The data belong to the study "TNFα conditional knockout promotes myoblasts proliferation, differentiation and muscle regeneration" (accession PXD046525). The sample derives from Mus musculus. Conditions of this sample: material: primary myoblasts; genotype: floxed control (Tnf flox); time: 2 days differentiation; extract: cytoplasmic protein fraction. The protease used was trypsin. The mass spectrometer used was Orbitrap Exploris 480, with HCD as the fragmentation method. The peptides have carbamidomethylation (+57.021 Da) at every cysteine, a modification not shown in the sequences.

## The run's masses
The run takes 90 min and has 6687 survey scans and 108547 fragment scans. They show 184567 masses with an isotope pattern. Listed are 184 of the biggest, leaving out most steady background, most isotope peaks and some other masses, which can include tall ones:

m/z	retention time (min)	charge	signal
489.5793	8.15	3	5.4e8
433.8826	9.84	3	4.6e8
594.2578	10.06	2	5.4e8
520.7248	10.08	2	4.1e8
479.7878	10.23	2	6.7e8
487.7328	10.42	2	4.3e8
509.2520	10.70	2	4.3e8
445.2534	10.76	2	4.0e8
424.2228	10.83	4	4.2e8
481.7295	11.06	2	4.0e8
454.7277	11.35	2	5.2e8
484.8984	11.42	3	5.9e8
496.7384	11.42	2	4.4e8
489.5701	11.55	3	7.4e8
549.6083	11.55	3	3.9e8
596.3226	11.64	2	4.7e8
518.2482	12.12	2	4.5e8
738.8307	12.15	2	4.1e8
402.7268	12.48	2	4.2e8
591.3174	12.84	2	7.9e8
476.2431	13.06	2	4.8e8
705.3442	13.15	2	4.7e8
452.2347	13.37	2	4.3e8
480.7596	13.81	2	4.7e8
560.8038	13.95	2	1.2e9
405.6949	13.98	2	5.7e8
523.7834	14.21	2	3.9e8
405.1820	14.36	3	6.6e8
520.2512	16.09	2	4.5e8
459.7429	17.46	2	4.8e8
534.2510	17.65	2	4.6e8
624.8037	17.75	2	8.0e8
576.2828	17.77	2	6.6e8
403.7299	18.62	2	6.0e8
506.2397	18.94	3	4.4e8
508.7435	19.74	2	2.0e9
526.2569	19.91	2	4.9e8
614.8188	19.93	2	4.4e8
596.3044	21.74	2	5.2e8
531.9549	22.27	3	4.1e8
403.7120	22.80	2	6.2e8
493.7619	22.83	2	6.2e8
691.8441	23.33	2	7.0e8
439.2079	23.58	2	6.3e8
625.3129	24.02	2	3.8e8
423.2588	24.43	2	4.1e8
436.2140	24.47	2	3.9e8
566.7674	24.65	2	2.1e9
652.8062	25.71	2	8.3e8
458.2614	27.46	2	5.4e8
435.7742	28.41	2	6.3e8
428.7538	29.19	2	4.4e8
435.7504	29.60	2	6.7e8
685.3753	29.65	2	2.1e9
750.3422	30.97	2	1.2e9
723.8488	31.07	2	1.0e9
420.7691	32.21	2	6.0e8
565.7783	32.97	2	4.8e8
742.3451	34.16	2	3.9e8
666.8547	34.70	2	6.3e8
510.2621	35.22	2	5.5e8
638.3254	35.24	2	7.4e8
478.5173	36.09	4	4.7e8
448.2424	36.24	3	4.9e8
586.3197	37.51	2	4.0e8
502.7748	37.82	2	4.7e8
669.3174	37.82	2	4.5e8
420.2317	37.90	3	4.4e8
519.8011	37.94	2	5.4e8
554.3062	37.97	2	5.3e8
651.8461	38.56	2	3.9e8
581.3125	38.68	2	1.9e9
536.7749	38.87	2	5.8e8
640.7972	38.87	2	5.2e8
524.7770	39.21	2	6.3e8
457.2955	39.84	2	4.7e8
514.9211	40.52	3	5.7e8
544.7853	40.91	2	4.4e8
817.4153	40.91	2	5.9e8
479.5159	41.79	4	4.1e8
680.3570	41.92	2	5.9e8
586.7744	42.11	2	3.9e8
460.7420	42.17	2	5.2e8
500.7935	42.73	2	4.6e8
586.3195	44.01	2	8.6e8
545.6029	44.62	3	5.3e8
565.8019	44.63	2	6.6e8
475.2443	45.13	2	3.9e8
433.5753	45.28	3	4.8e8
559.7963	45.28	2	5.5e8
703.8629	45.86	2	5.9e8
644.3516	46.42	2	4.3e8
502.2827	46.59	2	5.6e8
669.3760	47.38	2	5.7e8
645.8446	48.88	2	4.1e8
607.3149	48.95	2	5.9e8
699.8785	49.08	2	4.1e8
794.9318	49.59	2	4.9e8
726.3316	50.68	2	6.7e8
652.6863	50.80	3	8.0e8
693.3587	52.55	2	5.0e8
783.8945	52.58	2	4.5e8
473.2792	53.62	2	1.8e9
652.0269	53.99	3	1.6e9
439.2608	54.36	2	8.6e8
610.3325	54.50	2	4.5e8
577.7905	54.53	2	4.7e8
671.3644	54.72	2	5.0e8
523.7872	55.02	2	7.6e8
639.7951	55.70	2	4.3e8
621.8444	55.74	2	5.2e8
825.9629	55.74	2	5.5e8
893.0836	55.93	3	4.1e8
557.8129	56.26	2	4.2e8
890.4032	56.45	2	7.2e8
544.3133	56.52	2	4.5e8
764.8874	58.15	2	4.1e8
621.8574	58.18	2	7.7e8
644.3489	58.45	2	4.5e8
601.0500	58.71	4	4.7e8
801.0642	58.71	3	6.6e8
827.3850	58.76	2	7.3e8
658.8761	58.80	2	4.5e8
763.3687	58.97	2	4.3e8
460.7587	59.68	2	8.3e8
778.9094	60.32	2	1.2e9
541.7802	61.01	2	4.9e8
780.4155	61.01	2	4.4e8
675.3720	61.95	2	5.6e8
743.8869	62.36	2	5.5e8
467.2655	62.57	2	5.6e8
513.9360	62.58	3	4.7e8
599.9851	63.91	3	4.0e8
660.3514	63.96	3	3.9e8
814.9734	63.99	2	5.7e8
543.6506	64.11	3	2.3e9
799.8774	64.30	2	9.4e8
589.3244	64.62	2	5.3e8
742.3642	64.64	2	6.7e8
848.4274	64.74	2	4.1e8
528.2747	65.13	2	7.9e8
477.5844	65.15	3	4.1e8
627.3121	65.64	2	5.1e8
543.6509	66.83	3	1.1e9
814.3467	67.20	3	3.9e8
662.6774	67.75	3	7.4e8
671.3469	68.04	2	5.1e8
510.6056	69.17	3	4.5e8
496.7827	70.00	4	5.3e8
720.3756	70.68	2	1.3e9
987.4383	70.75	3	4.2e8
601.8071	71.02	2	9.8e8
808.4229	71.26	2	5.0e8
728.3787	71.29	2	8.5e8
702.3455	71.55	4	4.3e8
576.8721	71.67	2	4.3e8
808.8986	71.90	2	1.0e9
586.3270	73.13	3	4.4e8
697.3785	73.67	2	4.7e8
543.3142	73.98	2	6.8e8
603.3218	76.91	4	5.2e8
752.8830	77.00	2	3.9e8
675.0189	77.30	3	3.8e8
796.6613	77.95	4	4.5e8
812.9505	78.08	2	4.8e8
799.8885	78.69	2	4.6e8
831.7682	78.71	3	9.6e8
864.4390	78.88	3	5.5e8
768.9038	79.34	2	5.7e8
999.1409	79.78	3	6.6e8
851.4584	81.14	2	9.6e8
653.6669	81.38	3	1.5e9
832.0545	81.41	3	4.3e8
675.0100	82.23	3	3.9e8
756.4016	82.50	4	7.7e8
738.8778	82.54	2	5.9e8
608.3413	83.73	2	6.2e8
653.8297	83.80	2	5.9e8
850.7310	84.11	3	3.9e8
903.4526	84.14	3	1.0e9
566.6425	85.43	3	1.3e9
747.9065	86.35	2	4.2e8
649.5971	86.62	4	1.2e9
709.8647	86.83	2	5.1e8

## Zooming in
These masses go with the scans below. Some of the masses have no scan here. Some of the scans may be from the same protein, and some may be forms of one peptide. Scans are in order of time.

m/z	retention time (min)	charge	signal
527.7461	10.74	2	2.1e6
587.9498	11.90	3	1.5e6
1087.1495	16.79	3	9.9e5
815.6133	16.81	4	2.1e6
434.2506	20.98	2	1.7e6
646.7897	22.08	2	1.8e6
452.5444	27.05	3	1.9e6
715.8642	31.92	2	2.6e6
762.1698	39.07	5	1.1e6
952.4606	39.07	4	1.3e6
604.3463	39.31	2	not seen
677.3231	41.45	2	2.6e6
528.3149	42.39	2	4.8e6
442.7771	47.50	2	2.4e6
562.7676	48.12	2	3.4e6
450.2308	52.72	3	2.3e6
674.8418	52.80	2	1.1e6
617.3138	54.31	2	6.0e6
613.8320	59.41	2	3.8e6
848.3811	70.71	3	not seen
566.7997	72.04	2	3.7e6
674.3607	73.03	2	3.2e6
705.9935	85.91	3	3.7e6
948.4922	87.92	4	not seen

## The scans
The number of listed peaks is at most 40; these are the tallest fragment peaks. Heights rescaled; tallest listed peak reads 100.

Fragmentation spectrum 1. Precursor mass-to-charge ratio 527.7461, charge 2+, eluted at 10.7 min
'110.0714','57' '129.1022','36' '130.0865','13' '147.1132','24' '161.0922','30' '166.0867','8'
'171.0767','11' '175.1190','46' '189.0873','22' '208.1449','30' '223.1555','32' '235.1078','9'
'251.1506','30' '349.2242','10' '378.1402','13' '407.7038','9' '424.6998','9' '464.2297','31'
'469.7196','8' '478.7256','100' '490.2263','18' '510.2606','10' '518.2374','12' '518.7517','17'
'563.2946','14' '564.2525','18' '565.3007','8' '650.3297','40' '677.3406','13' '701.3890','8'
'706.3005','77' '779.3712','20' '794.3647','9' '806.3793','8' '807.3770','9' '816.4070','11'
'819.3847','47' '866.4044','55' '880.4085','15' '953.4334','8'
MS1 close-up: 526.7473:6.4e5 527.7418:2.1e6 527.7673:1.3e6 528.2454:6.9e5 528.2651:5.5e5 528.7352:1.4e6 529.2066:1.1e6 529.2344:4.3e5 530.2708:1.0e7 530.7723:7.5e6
Putative peptide: TSSESVGTMR
Chance of being right: 99%
Could also be: none
What each peak is:
- 175.1190: y1 +R
- 464.2297: y4 +GTM
- 563.2946: y5 +V
- 650.3297: y6 +S
- 779.3712: y7 +E
- 866.4044: y8 +S
- 953.4334: y9 +S
- 189.0873: b2 +TS
- 424.6998: y8-H2O^2
- 171.0767: b2-H2O
- 161.0922: a2

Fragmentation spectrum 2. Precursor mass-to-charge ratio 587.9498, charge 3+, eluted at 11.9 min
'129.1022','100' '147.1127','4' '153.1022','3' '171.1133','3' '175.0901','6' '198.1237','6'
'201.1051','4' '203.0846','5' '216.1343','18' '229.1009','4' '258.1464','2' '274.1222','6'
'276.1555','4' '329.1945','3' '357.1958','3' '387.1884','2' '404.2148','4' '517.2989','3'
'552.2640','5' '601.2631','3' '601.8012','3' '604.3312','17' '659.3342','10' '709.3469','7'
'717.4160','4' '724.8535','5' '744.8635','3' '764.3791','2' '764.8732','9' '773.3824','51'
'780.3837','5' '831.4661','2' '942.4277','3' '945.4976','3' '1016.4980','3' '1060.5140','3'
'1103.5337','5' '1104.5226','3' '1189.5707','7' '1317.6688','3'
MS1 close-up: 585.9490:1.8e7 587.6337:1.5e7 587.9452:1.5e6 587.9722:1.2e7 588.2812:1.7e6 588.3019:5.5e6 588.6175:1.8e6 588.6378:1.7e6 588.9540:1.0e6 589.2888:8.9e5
Putative peptide: MAAAGGTVSGPSSACKPGR
Chance of being right: 90%
Could also be: none
What each peak is:
- 329.1945: y3 +PGR
- 1016.4980: y10
- 1103.5337: y11 +S
- 552.2640: y11^2
- 601.8012: y12^2 +V
- 709.3469: y15^2 +GGT
- 744.8635: y16^2 +A
- 780.3837: y17^2 +A
- 203.0846: b2 +MA
- 274.1222: b3 +A
- 175.0901: a2

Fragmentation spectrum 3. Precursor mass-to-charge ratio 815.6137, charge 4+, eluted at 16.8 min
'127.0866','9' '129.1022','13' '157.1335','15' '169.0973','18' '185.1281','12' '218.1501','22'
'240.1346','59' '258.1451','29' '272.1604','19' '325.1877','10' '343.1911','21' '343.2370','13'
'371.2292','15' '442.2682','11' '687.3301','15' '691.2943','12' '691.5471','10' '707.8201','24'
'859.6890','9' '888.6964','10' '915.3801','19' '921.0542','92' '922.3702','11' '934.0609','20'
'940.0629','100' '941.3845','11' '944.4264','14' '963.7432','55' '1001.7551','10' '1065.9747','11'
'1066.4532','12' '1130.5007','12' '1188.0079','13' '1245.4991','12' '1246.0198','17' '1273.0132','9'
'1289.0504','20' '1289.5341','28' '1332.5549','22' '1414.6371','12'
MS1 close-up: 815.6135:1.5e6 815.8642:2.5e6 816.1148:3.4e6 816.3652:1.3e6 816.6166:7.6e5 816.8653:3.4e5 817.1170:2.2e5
Putative peptide: VSALAGPSSDDENEEESKPEKEDEPQEDAK
Chance of being right: 90%
Could also be: none
What each peak is:
- 218.1501: y2 +AK
- 687.3301: y6
- 1414.6371: y12
- 707.8201: y12^2
- 944.4264: y16^2
- 1065.9747: y18^2 +NE
- 1130.5007: y19^2 +E
- 1188.0079: y20^2 +D
- 1289.0504: y22^2 +SD
- 859.6890: y22^3
- 1332.5549: y23^2 +S
- 888.6964: y23^3
- 921.0542: y24^3 +P
- 940.0629: y25^3 +G
- 963.7432: y26^3 +A
- 258.1451: b3 +VSA
- 371.2292: b4 +L
- 442.2682: b5 +A
- 129.1022: y1-H2O
- 169.0973: b2-H2O
- 240.1346: b3-H2O
- 343.2370: a4
- 157.1335: internal AL-CO
- 185.1281: internal AL
- 272.1604: internal SAL

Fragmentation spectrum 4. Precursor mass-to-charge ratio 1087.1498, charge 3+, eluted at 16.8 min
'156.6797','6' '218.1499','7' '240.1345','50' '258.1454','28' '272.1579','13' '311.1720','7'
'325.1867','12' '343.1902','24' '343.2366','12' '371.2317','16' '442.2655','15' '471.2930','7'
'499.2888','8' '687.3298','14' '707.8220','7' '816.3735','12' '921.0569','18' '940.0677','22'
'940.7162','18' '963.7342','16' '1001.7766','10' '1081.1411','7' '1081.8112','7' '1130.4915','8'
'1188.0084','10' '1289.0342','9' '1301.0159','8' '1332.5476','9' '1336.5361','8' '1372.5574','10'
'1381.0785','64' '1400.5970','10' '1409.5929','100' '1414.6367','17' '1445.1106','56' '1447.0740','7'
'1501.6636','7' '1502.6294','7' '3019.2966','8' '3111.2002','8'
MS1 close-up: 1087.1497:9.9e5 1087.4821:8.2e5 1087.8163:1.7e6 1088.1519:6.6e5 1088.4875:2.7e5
Same neutral mass as scan 3, at another charge and at about the same time. The peaks in common include that scan's y2, y6, y12, y12^2, y19^2, y20^2, y22^2 and y23^2.
Putative peptide: VSALAGPSSDDENEEESKPEKEDEPQEDAK
Chance of being right: 90%
Could also be: none
What each peak is:
- 218.1499: y2 +AK
- 687.3298: y6
- 816.3735: y7 +E
- 1414.6367: y12
- 707.8220: y12^2
- 1130.4915: y19^2
- 1188.0084: y20^2 +D
- 1289.0342: y22^2 +SD
- 1332.5476: y23^2 +S
- 1381.0785: y24^2 +P
- 1409.5929: y25^2 +G
- 1445.1106: y26^2 +A
- 1501.6636: y27^2 +L
- 258.1454: b3 +VSA
- 371.2317: b4 +L
- 442.2655: b5 +A
- 499.2888: b6 +G
- 1372.5574: y24-NH3^2
- 1400.5970: y25-H2O^2
- 240.1345: b3-H2O
- 343.2366: a4
- 471.2930: a6
- 1081.1411: p-H2O^3

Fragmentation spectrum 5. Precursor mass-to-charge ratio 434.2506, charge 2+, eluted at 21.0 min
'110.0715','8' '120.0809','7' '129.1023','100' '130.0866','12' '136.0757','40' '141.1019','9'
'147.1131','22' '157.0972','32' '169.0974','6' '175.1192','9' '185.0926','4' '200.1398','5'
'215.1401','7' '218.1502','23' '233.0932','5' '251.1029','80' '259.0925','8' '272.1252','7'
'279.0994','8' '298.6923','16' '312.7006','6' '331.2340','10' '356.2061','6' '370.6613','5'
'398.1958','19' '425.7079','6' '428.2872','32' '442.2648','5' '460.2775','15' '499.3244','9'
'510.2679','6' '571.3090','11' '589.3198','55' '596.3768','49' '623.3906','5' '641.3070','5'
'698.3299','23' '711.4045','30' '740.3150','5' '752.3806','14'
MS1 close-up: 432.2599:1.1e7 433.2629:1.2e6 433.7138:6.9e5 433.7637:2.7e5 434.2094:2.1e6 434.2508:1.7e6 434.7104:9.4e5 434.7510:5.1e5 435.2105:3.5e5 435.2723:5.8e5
Putative peptide: GVDPAPLAK
Chance of being right: 99%
Could also be: none
What each peak is:
- 147.1131: y1 +K
- 218.1502: y2 +A
- 331.2340: y3 +L
- 428.2872: y4 +P
- 499.3244: y5 +A
- 596.3768: y6 +P
- 298.6923: y6^2
- 711.4045: y7 +D
- 356.2061: y7^2
- 157.0972: b2 +GV
- 272.1252: b3 +D
- 130.0866: y1-NH3
- 200.1398: y2-H2O
- 129.1023: a2
- 141.1019: internal PA-CO
- 169.0974: internal PA

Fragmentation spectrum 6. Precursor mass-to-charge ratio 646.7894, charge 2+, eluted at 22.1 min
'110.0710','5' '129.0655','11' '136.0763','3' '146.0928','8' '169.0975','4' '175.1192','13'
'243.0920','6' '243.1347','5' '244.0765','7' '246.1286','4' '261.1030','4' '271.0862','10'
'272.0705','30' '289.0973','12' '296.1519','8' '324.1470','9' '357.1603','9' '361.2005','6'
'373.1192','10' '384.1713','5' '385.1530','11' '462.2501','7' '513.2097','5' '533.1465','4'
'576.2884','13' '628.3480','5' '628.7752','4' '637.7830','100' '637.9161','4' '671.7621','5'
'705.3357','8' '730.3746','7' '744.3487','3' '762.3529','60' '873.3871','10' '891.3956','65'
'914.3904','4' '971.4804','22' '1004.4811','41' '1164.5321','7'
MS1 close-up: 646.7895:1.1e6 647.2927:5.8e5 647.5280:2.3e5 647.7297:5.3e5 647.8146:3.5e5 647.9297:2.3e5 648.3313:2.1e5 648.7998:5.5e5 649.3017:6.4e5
Putative peptide: QCIEGENTWR
Chance of being right: 99%
Could also be: none
What each peak is:
- 175.1192: y1 +R
- 361.2005: y2 +W
- 462.2501: y3 +T
- 576.2884: y4 +N
- 705.3357: y5 +E
- 762.3529: y6 +G
- 891.3956: y7 +E
- 1004.4811: y8 +I
- 289.0973: b2 +QC
- 744.3487: y6-H2O
- 873.3871: y7-H2O
- 271.0862: b2-H2O
- 272.0705: b2-NH3
- 384.1713: b3-H2O
- 385.1530: b3-NH3
- 513.2097: b4-H2O
- 261.1030: a2
- 637.7830: p-H2O^2
- 243.1347: internal IE

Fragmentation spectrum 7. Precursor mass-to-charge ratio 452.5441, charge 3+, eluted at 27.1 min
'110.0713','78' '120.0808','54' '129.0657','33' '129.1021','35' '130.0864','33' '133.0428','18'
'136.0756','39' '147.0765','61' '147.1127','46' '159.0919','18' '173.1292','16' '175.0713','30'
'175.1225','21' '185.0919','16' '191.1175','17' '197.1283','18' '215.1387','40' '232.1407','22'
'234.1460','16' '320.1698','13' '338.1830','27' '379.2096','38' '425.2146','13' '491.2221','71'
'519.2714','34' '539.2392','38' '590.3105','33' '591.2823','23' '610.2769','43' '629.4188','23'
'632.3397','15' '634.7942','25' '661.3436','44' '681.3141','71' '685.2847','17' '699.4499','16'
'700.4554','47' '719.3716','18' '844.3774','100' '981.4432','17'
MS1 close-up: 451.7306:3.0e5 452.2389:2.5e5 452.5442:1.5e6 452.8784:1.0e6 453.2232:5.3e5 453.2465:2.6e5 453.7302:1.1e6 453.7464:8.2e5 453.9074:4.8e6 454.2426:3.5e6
Putative peptide: SSSLHYAACFGR
Chance of being right: 99%
Could also be: none
What each peak is:
- 232.1407: y2 +GR
- 379.2096: y3 +F
- 539.2392: y4 +C
- 610.2769: y5 +A
- 681.3141: y6 +A
- 844.3774: y7 +Y
- 981.4432: y8 +H
- 491.2221: y8^2
- 591.2823: y10^2 +SL
- 634.7942: y11^2 +S
- 175.0713: b2 +SS
- 147.0765: a2
- 320.1698: internal SLH-H2O
- 338.1830: internal SLH
- 425.2146: internal SSLH
- 110.0713: H immonium
- 120.0808: F immonium
- 133.0428: C(cam) immonium
- 136.0756: Y immonium

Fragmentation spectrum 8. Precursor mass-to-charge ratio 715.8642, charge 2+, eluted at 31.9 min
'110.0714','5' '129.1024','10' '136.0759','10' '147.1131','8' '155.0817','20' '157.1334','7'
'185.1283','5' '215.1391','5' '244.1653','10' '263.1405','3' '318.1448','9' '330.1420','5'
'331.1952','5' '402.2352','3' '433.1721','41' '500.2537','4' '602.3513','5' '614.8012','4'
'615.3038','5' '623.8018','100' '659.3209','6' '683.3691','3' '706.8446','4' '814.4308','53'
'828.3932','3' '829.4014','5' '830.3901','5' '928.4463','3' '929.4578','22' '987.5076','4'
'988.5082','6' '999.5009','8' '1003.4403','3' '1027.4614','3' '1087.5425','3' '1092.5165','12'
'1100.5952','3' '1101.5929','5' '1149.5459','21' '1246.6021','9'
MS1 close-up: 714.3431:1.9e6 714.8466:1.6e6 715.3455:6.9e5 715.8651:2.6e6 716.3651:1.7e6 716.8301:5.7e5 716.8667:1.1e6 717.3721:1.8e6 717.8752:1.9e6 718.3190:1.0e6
Putative peptide: LAPGYDPDTVASPK
Chance of being right: 99%
Could also be: none
What each peak is:
- 147.1131: y1 +K
- 244.1653: y2 +P
- 331.1952: y3 +S
- 402.2352: y4 +A
- 602.3513: y6 +TV
- 814.4308: y8 +PD
- 929.4578: y9 +D
- 1092.5165: y10 +Y
- 1149.5459: y11 +G
- 1246.6021: y12 +P
- 623.8018: y12^2
- 659.3209: y13^2 +A
- 185.1283: b2 +LA
- 129.1024: y1-H2O
- 614.8012: y12-H2O^2
- 157.1334: a2
- 155.0817: internal PG
- 318.1448: internal PGY
- 433.1721: internal PGYD
- 136.0759: Y immonium
- 615.3038: y12-H2O^2 iso1

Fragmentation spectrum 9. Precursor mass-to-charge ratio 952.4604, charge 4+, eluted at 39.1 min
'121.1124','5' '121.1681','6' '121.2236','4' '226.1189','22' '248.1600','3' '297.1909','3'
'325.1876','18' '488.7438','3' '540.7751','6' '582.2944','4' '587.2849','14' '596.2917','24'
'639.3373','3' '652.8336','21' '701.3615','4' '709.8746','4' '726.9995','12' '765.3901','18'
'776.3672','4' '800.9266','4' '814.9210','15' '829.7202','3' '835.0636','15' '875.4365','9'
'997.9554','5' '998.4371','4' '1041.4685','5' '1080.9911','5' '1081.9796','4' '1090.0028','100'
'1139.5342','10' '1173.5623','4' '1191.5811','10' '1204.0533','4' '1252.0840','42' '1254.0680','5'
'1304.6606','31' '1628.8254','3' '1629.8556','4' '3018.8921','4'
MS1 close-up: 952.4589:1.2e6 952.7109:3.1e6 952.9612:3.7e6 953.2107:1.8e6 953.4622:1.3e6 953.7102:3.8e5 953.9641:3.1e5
Putative peptide: SDVTHHVVTSQLPQVPSGAGSRPVGEQEEEEYETK
Chance of being right: 90%
Could also be: none
What each peak is:
- 248.1600: y2 +TK
- 997.9554: y18^2
- 1041.4685: y19^2 +S
- 1090.0028: y20^2 +P
- 726.9995: y20^3
- 1139.5342: y21^2 +V
- 1252.0840: y23^2 +PQ
- 835.0636: y23^3
- 776.3672: b7
- 875.4365: b8 +V
- 488.7438: b9^2 +T
- 1191.5811: b11 +SQ
- 596.2917: b11^2
- 1304.6606: b12 +L
- 652.8336: b12^2
- 701.3615: b13^2 +P
- 765.3901: b14^2 +Q
- 1628.8254: b15 +V
- 814.9210: b15^2
- 1080.9911: y20-H2O^2
- 1173.5623: b11-H2O
- 587.2849: b11-H2O^2
- 226.1189: internal PQ
- 325.1876: internal PQV

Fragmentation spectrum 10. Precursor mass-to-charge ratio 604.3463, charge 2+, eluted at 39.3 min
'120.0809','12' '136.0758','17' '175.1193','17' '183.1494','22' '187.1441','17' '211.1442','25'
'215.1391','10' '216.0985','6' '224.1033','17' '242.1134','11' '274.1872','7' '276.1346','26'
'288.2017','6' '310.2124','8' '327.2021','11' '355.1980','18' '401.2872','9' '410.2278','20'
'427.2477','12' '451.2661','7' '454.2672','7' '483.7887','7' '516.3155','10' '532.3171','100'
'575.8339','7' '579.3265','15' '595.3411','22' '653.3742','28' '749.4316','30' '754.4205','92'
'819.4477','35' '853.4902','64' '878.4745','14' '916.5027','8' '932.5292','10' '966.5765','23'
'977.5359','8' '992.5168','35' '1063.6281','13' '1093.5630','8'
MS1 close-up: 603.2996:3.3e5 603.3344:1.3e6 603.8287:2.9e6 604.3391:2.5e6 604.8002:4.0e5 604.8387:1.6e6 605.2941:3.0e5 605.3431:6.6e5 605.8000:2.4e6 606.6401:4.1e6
Putative peptide: GSPLVTHDLLR
Chance of being right: 99%
Could also be: none
What each peak is:
- 175.1193: y1 +R
- 288.2017: y2 +L
- 401.2872: y3 +L
- 516.3155: y4 +D
- 653.3742: y5 +H
- 754.4205: y6 +T
- 853.4902: y7 +V
- 427.2477: y7^2
- 966.5765: y8 +L
- 483.7887: y8^2
- 1063.6281: y9 +P
- 532.3171: y9^2
- 575.8339: y10^2 +S
- 242.1134: b3 +GSP
- 355.1980: b4 +L
- 454.2672: b5 +V
- 224.1033: b3-H2O
- 327.2021: a4
- 595.3411: p-H2O^2
- 183.1494: internal PL-CO
- 211.1442: internal PL
- 310.2124: internal PLV
- 451.2661: internal LVTH

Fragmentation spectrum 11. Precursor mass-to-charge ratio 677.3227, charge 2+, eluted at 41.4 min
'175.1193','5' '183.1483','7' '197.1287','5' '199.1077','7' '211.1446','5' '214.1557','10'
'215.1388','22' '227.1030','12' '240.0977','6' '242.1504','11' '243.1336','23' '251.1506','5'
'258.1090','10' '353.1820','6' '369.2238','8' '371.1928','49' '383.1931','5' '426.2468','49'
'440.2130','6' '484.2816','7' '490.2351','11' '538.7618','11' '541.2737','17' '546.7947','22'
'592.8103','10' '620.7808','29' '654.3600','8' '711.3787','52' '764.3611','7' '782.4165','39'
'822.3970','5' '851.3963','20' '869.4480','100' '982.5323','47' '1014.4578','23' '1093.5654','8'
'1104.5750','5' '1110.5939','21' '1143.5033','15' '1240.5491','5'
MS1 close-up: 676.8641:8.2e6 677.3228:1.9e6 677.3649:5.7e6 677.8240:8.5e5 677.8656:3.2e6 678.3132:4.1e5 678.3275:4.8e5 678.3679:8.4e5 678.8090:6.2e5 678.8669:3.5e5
Putative peptide: LPEYSSEEIMR
Chance of being right: 99%
Could also be: none
What each peak is:
- 175.1193: y1 +R
- 764.3611: y6
- 851.3963: y7 +S
- 1014.4578: y8 +Y
- 1143.5033: y9 +E
- 1240.5491: y10 +P
- 620.7808: y10^2
- 211.1446: b2 +LP
- 183.1483: a2
Probable second peptide in the scan: LEQLSAGLDGPPR [z=2] - b2 243.1336, y3 369.2238, b3 371.1928, y4 426.2468, y5 541.2737, y6 654.3600, y7 711.3787, y8 782.4165, y9 869.4480, y10 982.5323, y11 1110.5939

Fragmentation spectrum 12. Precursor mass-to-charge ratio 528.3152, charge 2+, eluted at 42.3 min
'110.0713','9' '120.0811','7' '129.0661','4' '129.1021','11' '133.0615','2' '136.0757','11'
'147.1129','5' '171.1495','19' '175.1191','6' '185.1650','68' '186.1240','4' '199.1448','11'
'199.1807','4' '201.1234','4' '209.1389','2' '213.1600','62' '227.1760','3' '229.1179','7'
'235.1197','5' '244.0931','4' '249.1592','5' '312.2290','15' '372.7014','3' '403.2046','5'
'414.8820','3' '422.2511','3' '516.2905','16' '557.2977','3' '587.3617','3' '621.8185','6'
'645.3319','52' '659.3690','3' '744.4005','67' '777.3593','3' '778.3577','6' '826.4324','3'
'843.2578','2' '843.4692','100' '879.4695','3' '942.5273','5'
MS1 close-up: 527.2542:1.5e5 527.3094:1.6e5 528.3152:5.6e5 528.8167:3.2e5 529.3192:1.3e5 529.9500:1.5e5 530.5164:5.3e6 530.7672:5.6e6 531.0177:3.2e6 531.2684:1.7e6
Putative peptide: LVVVELNNR
Chance of being right: 99%
Could also be: none
What each peak is:
- 175.1191: y1 +R
- 403.2046: y3 +NN
- 516.2905: y4 +L
- 645.3319: y5 +E
- 744.4005: y6 +V
- 372.7014: y6^2
- 843.4692: y7 +V
- 213.1600: b2 +LV
- 312.2290: b3 +V
- 185.1650: a2
- 171.1495: internal VV-CO
- 199.1448: internal VV
- 201.1234: internal VE-CO
- 229.1179: internal VE

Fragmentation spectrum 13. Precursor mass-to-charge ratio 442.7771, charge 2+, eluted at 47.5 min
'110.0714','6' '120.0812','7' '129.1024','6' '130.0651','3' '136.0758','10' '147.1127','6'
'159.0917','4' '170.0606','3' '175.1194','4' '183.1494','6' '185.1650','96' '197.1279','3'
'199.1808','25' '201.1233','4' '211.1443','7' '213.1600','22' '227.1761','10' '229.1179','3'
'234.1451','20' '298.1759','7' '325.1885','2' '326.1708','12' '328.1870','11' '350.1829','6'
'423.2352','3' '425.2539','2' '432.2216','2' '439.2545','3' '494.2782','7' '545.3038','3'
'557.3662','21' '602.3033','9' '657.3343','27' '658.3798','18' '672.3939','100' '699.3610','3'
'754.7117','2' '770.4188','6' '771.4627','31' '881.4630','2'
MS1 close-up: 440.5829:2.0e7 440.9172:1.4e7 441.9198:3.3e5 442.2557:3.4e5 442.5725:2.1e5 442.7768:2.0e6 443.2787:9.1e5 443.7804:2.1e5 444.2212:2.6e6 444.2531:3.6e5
Putative peptide: LVDLPISK
Chance of being right: 98%
Could also be: none
What each peak is:
- 147.1127: y1 +K
- 234.1451: y2 +S
- 557.3662: y5 +LPI
- 672.3939: y6 +D
- 771.4627: y7 +V
- 213.1600: b2 +LV
- 328.1870: b3 +D
- 129.1024: y1-H2O
- 185.1650: a2
- 183.1494: internal LP-CO
- 201.1233: internal IS
- 211.1443: internal LP
- 229.1179: internal DL
- 298.1759: internal PIS
- 326.1708: internal DLP
- 439.2545: internal DLPI

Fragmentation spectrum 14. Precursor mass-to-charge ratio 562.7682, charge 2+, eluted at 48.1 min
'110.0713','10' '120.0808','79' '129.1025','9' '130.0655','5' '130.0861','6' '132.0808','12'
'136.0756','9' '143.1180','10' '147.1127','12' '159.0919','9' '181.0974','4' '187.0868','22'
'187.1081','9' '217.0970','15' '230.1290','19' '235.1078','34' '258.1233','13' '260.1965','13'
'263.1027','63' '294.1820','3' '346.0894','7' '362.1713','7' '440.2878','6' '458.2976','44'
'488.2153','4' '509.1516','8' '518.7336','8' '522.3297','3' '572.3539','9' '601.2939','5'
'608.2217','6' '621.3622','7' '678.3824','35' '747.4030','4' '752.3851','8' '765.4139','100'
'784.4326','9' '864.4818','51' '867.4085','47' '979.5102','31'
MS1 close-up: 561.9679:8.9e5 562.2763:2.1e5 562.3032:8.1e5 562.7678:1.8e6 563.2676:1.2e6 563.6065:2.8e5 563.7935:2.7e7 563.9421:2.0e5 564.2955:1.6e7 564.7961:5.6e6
Putative peptide: AWDDDYVLK
Chance of being right: 99%
Could also be: none
What each peak is:
- 147.1127: y1 +K
- 260.1965: y2 +L
- 522.3297: y4 +YV
- 752.3851: y6 +DD
- 867.4085: y7 +D
- 258.1233: b2 +AW
- 129.1025: y1-H2O
- 130.0861: y1-NH3
- 518.7336: y8-NH3^2
- 230.1290: a2
- 136.0756: Y immonium
- 159.0919: W immonium

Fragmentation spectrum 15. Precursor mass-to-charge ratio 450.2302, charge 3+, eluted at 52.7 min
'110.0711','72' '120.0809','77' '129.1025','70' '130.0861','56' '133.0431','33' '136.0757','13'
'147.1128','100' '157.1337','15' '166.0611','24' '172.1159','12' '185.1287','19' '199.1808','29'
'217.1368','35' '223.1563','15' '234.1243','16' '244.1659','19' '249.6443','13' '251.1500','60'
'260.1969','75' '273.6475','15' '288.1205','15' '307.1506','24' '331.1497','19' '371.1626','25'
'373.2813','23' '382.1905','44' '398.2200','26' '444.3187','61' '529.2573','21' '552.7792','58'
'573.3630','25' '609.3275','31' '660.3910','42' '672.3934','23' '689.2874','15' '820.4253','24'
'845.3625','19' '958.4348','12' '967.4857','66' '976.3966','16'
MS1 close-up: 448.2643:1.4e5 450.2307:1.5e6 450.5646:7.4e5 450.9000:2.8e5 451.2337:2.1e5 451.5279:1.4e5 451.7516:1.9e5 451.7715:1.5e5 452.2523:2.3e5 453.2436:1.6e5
Putative peptide: MIHFCSEALLK
Chance of being right: 99%
Could also be: none
What each peak is:
- 147.1128: y1 +K
- 260.1969: y2 +L
- 373.2813: y3 +L
- 444.3187: y4 +A
- 573.3630: y5 +E
- 660.3910: y6 +S
- 820.4253: y7 +C
- 967.4857: y8 +F
- 552.7792: y9^2 +H
- 609.3275: y10^2 +I
- 382.1905: b3 +MIH
- 529.2573: b4 +F
- 689.2874: b5 +C
- 976.3966: b8 +SEA
- 129.1025: y1-H2O
- 130.0861: y1-NH3
- 217.1368: a2
- 157.1337: internal AL-CO
- 185.1287: internal AL
- 223.1563: internal IH-CO
- 251.1500: internal IH
- 288.1205: internal SEA
- 398.2200: internal IHF
- 110.0711: H immonium
- 120.0809: F immonium
- 133.0431: C(cam) immonium

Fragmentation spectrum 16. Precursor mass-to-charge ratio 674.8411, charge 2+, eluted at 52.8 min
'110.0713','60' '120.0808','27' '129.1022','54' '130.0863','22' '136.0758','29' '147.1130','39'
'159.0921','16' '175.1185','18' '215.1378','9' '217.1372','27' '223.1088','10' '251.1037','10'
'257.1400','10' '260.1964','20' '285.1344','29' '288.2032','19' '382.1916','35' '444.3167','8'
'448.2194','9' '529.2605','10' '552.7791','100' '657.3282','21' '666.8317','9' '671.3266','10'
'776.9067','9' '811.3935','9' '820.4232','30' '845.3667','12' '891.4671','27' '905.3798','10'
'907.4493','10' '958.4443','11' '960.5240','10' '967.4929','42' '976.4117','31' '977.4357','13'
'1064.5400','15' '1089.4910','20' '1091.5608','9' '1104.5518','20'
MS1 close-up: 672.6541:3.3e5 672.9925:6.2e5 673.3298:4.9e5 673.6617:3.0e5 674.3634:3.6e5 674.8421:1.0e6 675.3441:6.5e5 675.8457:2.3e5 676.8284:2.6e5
The same neutral mass as scan 15, in a different charge state and at about the same time. Recurring here: scan 15's b4, b8, y1, y2, y4, y7, y8 and y9^2.
Putative peptide: MIHFCSEALLK
Chance of being right: 99%
Could also be: none
What each peak is:
- 147.1130: y1 +K
- 260.1964: y2 +L
- 444.3167: y4 +AL
- 820.4232: y7 +CSE
- 967.4929: y8 +F
- 1104.5518: y9 +H
- 552.7791: y9^2
- 382.1916: b3 +MIH
- 529.2605: b4 +F
- 976.4117: b8
- 1089.4910: b9 +L
- 129.1022: y1-H2O
- 130.0863: y1-NH3
- 217.1372: a2
- 257.1400: internal HF-CO
- 285.1344: internal HF
- 110.0713: H immonium
- 120.0808: F immonium

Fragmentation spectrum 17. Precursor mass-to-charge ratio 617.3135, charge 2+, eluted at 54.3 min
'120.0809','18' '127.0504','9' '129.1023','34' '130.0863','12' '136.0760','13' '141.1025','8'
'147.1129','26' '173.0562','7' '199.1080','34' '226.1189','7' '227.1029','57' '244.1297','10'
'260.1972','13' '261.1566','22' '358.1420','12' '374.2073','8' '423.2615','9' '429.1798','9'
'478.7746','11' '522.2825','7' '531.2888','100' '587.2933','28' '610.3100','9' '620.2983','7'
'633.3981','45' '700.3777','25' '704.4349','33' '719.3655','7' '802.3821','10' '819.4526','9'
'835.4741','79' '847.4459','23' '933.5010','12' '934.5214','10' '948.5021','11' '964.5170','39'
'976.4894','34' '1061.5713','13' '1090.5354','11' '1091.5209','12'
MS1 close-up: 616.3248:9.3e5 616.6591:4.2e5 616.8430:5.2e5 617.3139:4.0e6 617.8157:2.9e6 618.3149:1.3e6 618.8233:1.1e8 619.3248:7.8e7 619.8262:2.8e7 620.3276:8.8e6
Putative peptide: GDPEMAPLYLK
Chance of being right: 99%
Could also be: none
What each peak is:
- 147.1129: y1 +K
- 260.1972: y2 +L
- 423.2615: y3 +Y
- 633.3981: y5 +PL
- 704.4349: y6 +A
- 835.4741: y7 +M
- 964.5170: y8 +E
- 1061.5713: y9 +P
- 531.2888: y9^2
- 173.0562: b2 +GD
- 129.1023: y1-H2O
- 130.0863: y1-NH3
- 522.2825: y9-H2O^2
- 199.1080: internal PE-CO
- 227.1029: internal PE
- 358.1420: internal PEM
- 374.2073: internal PLY
- 429.1798: internal PEMA
- 136.0760: Y immonium

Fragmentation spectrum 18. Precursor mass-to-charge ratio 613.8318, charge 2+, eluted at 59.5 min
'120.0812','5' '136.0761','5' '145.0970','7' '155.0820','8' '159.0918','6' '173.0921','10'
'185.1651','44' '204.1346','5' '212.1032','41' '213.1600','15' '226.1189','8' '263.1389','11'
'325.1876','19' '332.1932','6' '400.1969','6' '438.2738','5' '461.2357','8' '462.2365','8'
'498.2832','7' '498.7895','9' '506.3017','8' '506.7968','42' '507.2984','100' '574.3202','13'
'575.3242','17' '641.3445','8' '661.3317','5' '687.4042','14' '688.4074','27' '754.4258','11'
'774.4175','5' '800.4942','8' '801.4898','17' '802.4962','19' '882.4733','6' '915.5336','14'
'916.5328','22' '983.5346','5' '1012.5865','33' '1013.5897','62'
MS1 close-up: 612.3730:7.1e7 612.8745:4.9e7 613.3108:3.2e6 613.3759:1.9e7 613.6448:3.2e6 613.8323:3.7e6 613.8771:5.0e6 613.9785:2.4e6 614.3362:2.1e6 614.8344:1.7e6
Putative peptide: ATATQLLQHPF
Chance of being right: 90%
Could also be: none
What each peak is:
- 263.1389: y2 +PF
- 400.1969: y3 +H
- 641.3445: y5 +LQ
- 754.4258: y6 +L
- 882.4733: y7 +Q
- 983.5346: y8 +T
- 173.0921: b2 +AT
- 155.0820: b2-H2O
- 226.1189: b3-H2O
- 145.0970: a2
- 120.0812: F immonium

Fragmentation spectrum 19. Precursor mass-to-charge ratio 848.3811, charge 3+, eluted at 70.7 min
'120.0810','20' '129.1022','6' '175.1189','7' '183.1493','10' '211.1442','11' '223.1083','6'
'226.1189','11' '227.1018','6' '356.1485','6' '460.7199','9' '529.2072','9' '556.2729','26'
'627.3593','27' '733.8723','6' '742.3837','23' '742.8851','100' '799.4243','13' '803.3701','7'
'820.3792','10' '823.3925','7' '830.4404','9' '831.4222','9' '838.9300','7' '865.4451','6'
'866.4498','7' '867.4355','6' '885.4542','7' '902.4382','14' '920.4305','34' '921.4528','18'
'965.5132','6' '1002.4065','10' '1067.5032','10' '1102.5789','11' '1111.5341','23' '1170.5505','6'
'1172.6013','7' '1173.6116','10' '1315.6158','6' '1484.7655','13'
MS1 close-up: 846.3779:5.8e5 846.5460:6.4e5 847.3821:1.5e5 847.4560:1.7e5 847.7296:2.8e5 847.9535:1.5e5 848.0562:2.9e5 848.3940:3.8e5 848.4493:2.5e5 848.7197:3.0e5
Putative peptide: ISQEDGDEQPQFTFPPDEFTSK picked at isotope +1
Chance of being right: 60%
Could also be: none
What each peak is:
- 823.3925: y7
- 920.4305: y8 +P
- 460.7199: y8^2
- 1067.5032: y9 +F
- 1315.6158: y11 +FT
- 1002.4065: b9
- 129.1022: y1-H2O
- 120.0810: F immonium

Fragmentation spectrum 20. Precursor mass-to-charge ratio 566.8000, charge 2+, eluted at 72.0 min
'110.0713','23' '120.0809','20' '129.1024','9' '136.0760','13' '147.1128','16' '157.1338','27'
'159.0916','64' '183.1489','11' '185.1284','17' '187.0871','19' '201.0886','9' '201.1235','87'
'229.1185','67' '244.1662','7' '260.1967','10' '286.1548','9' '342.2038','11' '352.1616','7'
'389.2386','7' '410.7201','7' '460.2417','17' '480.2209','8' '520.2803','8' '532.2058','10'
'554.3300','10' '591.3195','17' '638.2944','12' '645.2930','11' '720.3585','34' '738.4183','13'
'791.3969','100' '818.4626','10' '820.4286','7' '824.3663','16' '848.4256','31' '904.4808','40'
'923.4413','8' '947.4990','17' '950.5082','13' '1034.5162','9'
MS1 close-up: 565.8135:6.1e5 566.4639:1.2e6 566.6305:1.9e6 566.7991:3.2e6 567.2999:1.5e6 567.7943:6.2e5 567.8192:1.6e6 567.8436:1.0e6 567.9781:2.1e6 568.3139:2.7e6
Putative peptide: DLIAEAMEIK
Chance of being right: 99%
Could also be: none
What each peak is:
- 147.1128: y1 +K
- 260.1967: y2 +I
- 389.2386: y3 +E
- 520.2803: y4 +M
- 591.3195: y5 +A
- 720.3585: y6 +E
- 791.3969: y7 +A
- 904.4808: y8 +I
- 229.1185: b2 +DL
- 342.2038: b3 +I
- 129.1024: y1-H2O
- 201.1235: a2
- 157.1338: internal IA-CO
- 185.1284: internal IA
- 201.0886: internal AE

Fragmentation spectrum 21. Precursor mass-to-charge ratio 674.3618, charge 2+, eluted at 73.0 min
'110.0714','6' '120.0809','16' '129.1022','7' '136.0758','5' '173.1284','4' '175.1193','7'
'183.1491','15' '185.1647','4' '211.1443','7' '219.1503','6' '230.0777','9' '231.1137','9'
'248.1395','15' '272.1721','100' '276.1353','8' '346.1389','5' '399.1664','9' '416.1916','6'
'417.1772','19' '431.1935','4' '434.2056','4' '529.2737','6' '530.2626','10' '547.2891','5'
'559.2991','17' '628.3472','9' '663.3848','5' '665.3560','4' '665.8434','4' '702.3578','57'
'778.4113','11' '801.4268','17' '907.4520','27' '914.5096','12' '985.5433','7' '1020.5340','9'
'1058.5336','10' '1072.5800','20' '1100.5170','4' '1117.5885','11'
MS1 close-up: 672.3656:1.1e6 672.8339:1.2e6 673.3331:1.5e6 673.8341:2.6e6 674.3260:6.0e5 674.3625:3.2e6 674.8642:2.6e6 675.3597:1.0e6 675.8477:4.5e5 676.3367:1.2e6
Putative peptide: QFSALVPAFDPR
Chance of being right: 90%
Could also be: none
What each peak is:
- 175.1193: y1 +R
- 272.1721: y2 +P
- 702.3578: y6
- 801.4268: y7 +V
- 914.5096: y8 +L
- 985.5433: y9 +A
- 1072.5800: y10 +S
- 276.1353: b2 +QF
- 434.2056: b4 +SA
- 547.2891: b5 +L
- 346.1389: b3-NH3
- 416.1916: b4-H2O
- 417.1772: b4-NH3
- 529.2737: b5-H2O
- 530.2626: b5-NH3
- 628.3472: b6-H2O
- 1058.5336: b10-H2O
- 248.1395: a2
- 665.3560: p-H2O^2
- 665.8434: p-NH3^2
- 431.1935: internal PAFD
- 120.0809: F immonium

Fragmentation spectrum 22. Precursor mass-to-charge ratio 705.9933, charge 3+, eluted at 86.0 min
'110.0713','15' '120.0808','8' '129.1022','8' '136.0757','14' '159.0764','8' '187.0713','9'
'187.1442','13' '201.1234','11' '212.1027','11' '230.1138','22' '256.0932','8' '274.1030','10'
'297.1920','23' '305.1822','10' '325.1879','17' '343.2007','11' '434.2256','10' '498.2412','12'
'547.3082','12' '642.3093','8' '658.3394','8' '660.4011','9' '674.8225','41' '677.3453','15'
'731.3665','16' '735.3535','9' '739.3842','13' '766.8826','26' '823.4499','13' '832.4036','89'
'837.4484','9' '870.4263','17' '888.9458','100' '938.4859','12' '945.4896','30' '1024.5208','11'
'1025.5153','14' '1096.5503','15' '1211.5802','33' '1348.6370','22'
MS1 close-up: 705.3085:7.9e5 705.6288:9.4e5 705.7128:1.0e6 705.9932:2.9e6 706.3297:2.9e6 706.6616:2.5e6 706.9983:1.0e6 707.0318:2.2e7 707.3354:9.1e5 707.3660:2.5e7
Putative peptide: GESLMEWAENVMQIHADR
Chance of being right: 90%
Could also be: none
What each peak is:
- 498.2412: y4
- 739.3842: y6 +QI
- 870.4263: y7 +M
- 642.3093: y11^2
- 735.3535: y12^2 +W
- 187.0713: b2 +GE
- 274.1030: b3 +S
- 256.0932: b3-H2O
- 159.0764: a2
- 110.0713: H immonium

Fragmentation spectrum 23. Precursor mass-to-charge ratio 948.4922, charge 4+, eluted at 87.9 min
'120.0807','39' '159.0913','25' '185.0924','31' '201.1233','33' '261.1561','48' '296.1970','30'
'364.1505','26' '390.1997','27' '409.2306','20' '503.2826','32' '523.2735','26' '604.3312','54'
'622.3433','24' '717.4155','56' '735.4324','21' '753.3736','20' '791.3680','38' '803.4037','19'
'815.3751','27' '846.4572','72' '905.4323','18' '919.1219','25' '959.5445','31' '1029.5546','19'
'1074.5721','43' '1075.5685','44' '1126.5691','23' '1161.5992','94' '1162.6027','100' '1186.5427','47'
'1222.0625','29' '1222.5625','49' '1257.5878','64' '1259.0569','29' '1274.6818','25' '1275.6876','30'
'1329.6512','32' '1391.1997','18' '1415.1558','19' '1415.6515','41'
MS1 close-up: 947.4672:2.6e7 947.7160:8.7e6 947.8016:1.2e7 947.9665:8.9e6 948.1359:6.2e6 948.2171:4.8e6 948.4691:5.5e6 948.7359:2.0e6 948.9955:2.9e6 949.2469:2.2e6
Putative peptide: SEFILDPPKPKPPAWFNGILTWEDFELVNPHR picked at isotope +1
Chance of being right: 35%
Could also be: SEFILDPPKPKPPAWFN[+0.9840]GILTWEDFELVNPHR (20%)
What each peak is (best match):
- 409.2306: y3 +PHR
- 523.2735: y4 +N
- 622.3433: y5 +V
- 735.4324: y6 +L
- 1126.5691: y9 +DFE
- 364.1505: b3 +SEF
- 846.4572: y7-H2O
- 120.0807: F immonium
- 159.0913: W immonium

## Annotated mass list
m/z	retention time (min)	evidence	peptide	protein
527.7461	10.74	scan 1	TSSESVGTMR	Stk3
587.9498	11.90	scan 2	MAAAGGTVSGPSSACKPGR	Hectd1
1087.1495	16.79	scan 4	VSALAGPSSDDENEEESKPEKEDEPQEDAK	Hectd1
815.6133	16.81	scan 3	VSALAGPSSDDENEEESKPEKEDEPQEDAK	Hectd1
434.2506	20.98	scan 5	GVDPAPLAK	Hectd1
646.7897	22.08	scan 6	QCIEGENTWR	Hectd1
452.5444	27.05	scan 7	SSSLHYAACFGR	Hectd1
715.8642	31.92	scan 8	LAPGYDPDTVASPK	Hectd1
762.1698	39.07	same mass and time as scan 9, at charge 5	SDVTHHVVTSQLPQVPSGAGSRPVGEQEEEEYETK	Hectd1
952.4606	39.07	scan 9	SDVTHHVVTSQLPQVPSGAGSRPVGEQEEEEYETK	Hectd1
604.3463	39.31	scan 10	GSPLVTHDLLR	Hectd1
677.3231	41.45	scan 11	LPEYSSEEIMR	Hectd1
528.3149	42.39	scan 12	LVVVELNNR	Hectd1
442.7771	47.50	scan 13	LVDLPISK	Hectd1
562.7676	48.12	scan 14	AWDDDYVLK	Hectd1
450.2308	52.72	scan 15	MIHFCSEALLK	Hectd1
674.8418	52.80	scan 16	MIHFCSEALLK	Hectd1
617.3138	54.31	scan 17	GDPEMAPLYLK	Hectd1
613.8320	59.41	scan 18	ATATQLLQHPF	Stk3 (or a close relative)
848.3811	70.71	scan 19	ISQEDGDEQPQFTFPPDEFTSK picked at isotope +1 (uncertain)	Hectd1, if the peptide is right
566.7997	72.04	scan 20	DLIAEAMEIK	Stk3
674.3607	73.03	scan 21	QFSALVPAFDPR	Hectd1
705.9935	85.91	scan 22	GESLMEWAENVMQIHADR	Hectd1
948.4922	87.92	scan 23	SEFILDPPKPKPPAWFNGILTWEDFELVNPHR picked at isotope +1 (only a guess)	Hectd1, if the peptide is right

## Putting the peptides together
- Scans 1, 18 and 20: 3 peptides of Serine/threonine-protein kinase 3 (Stk3, Q9JI10). These scans cover residues 267-277, 289-298 and 329-338 of its 497 residues. 1 of the peptides could also come from a close relative.
- Scans 2, 3, 4, 5, 6, 7, 8, 9, 10, 11, 12, 13, 14, 15, 16, 17, 21 and 22: 16 peptides of E3 ubiquitin-protein ligase HECTD1 (Hectd1, Q69ZR2). These scans cover residues 106-114, 221-229, 240-258, 289-299, 429-440, 513-523, 552-562, 625-654, 878-887, 1339-1352, 1725-1759, 1765-1773, 1775-1786, 2143-2160, 2266-2273 and 2593-2603 of its 2618 residues. Scans 19 and 23 may belong here too.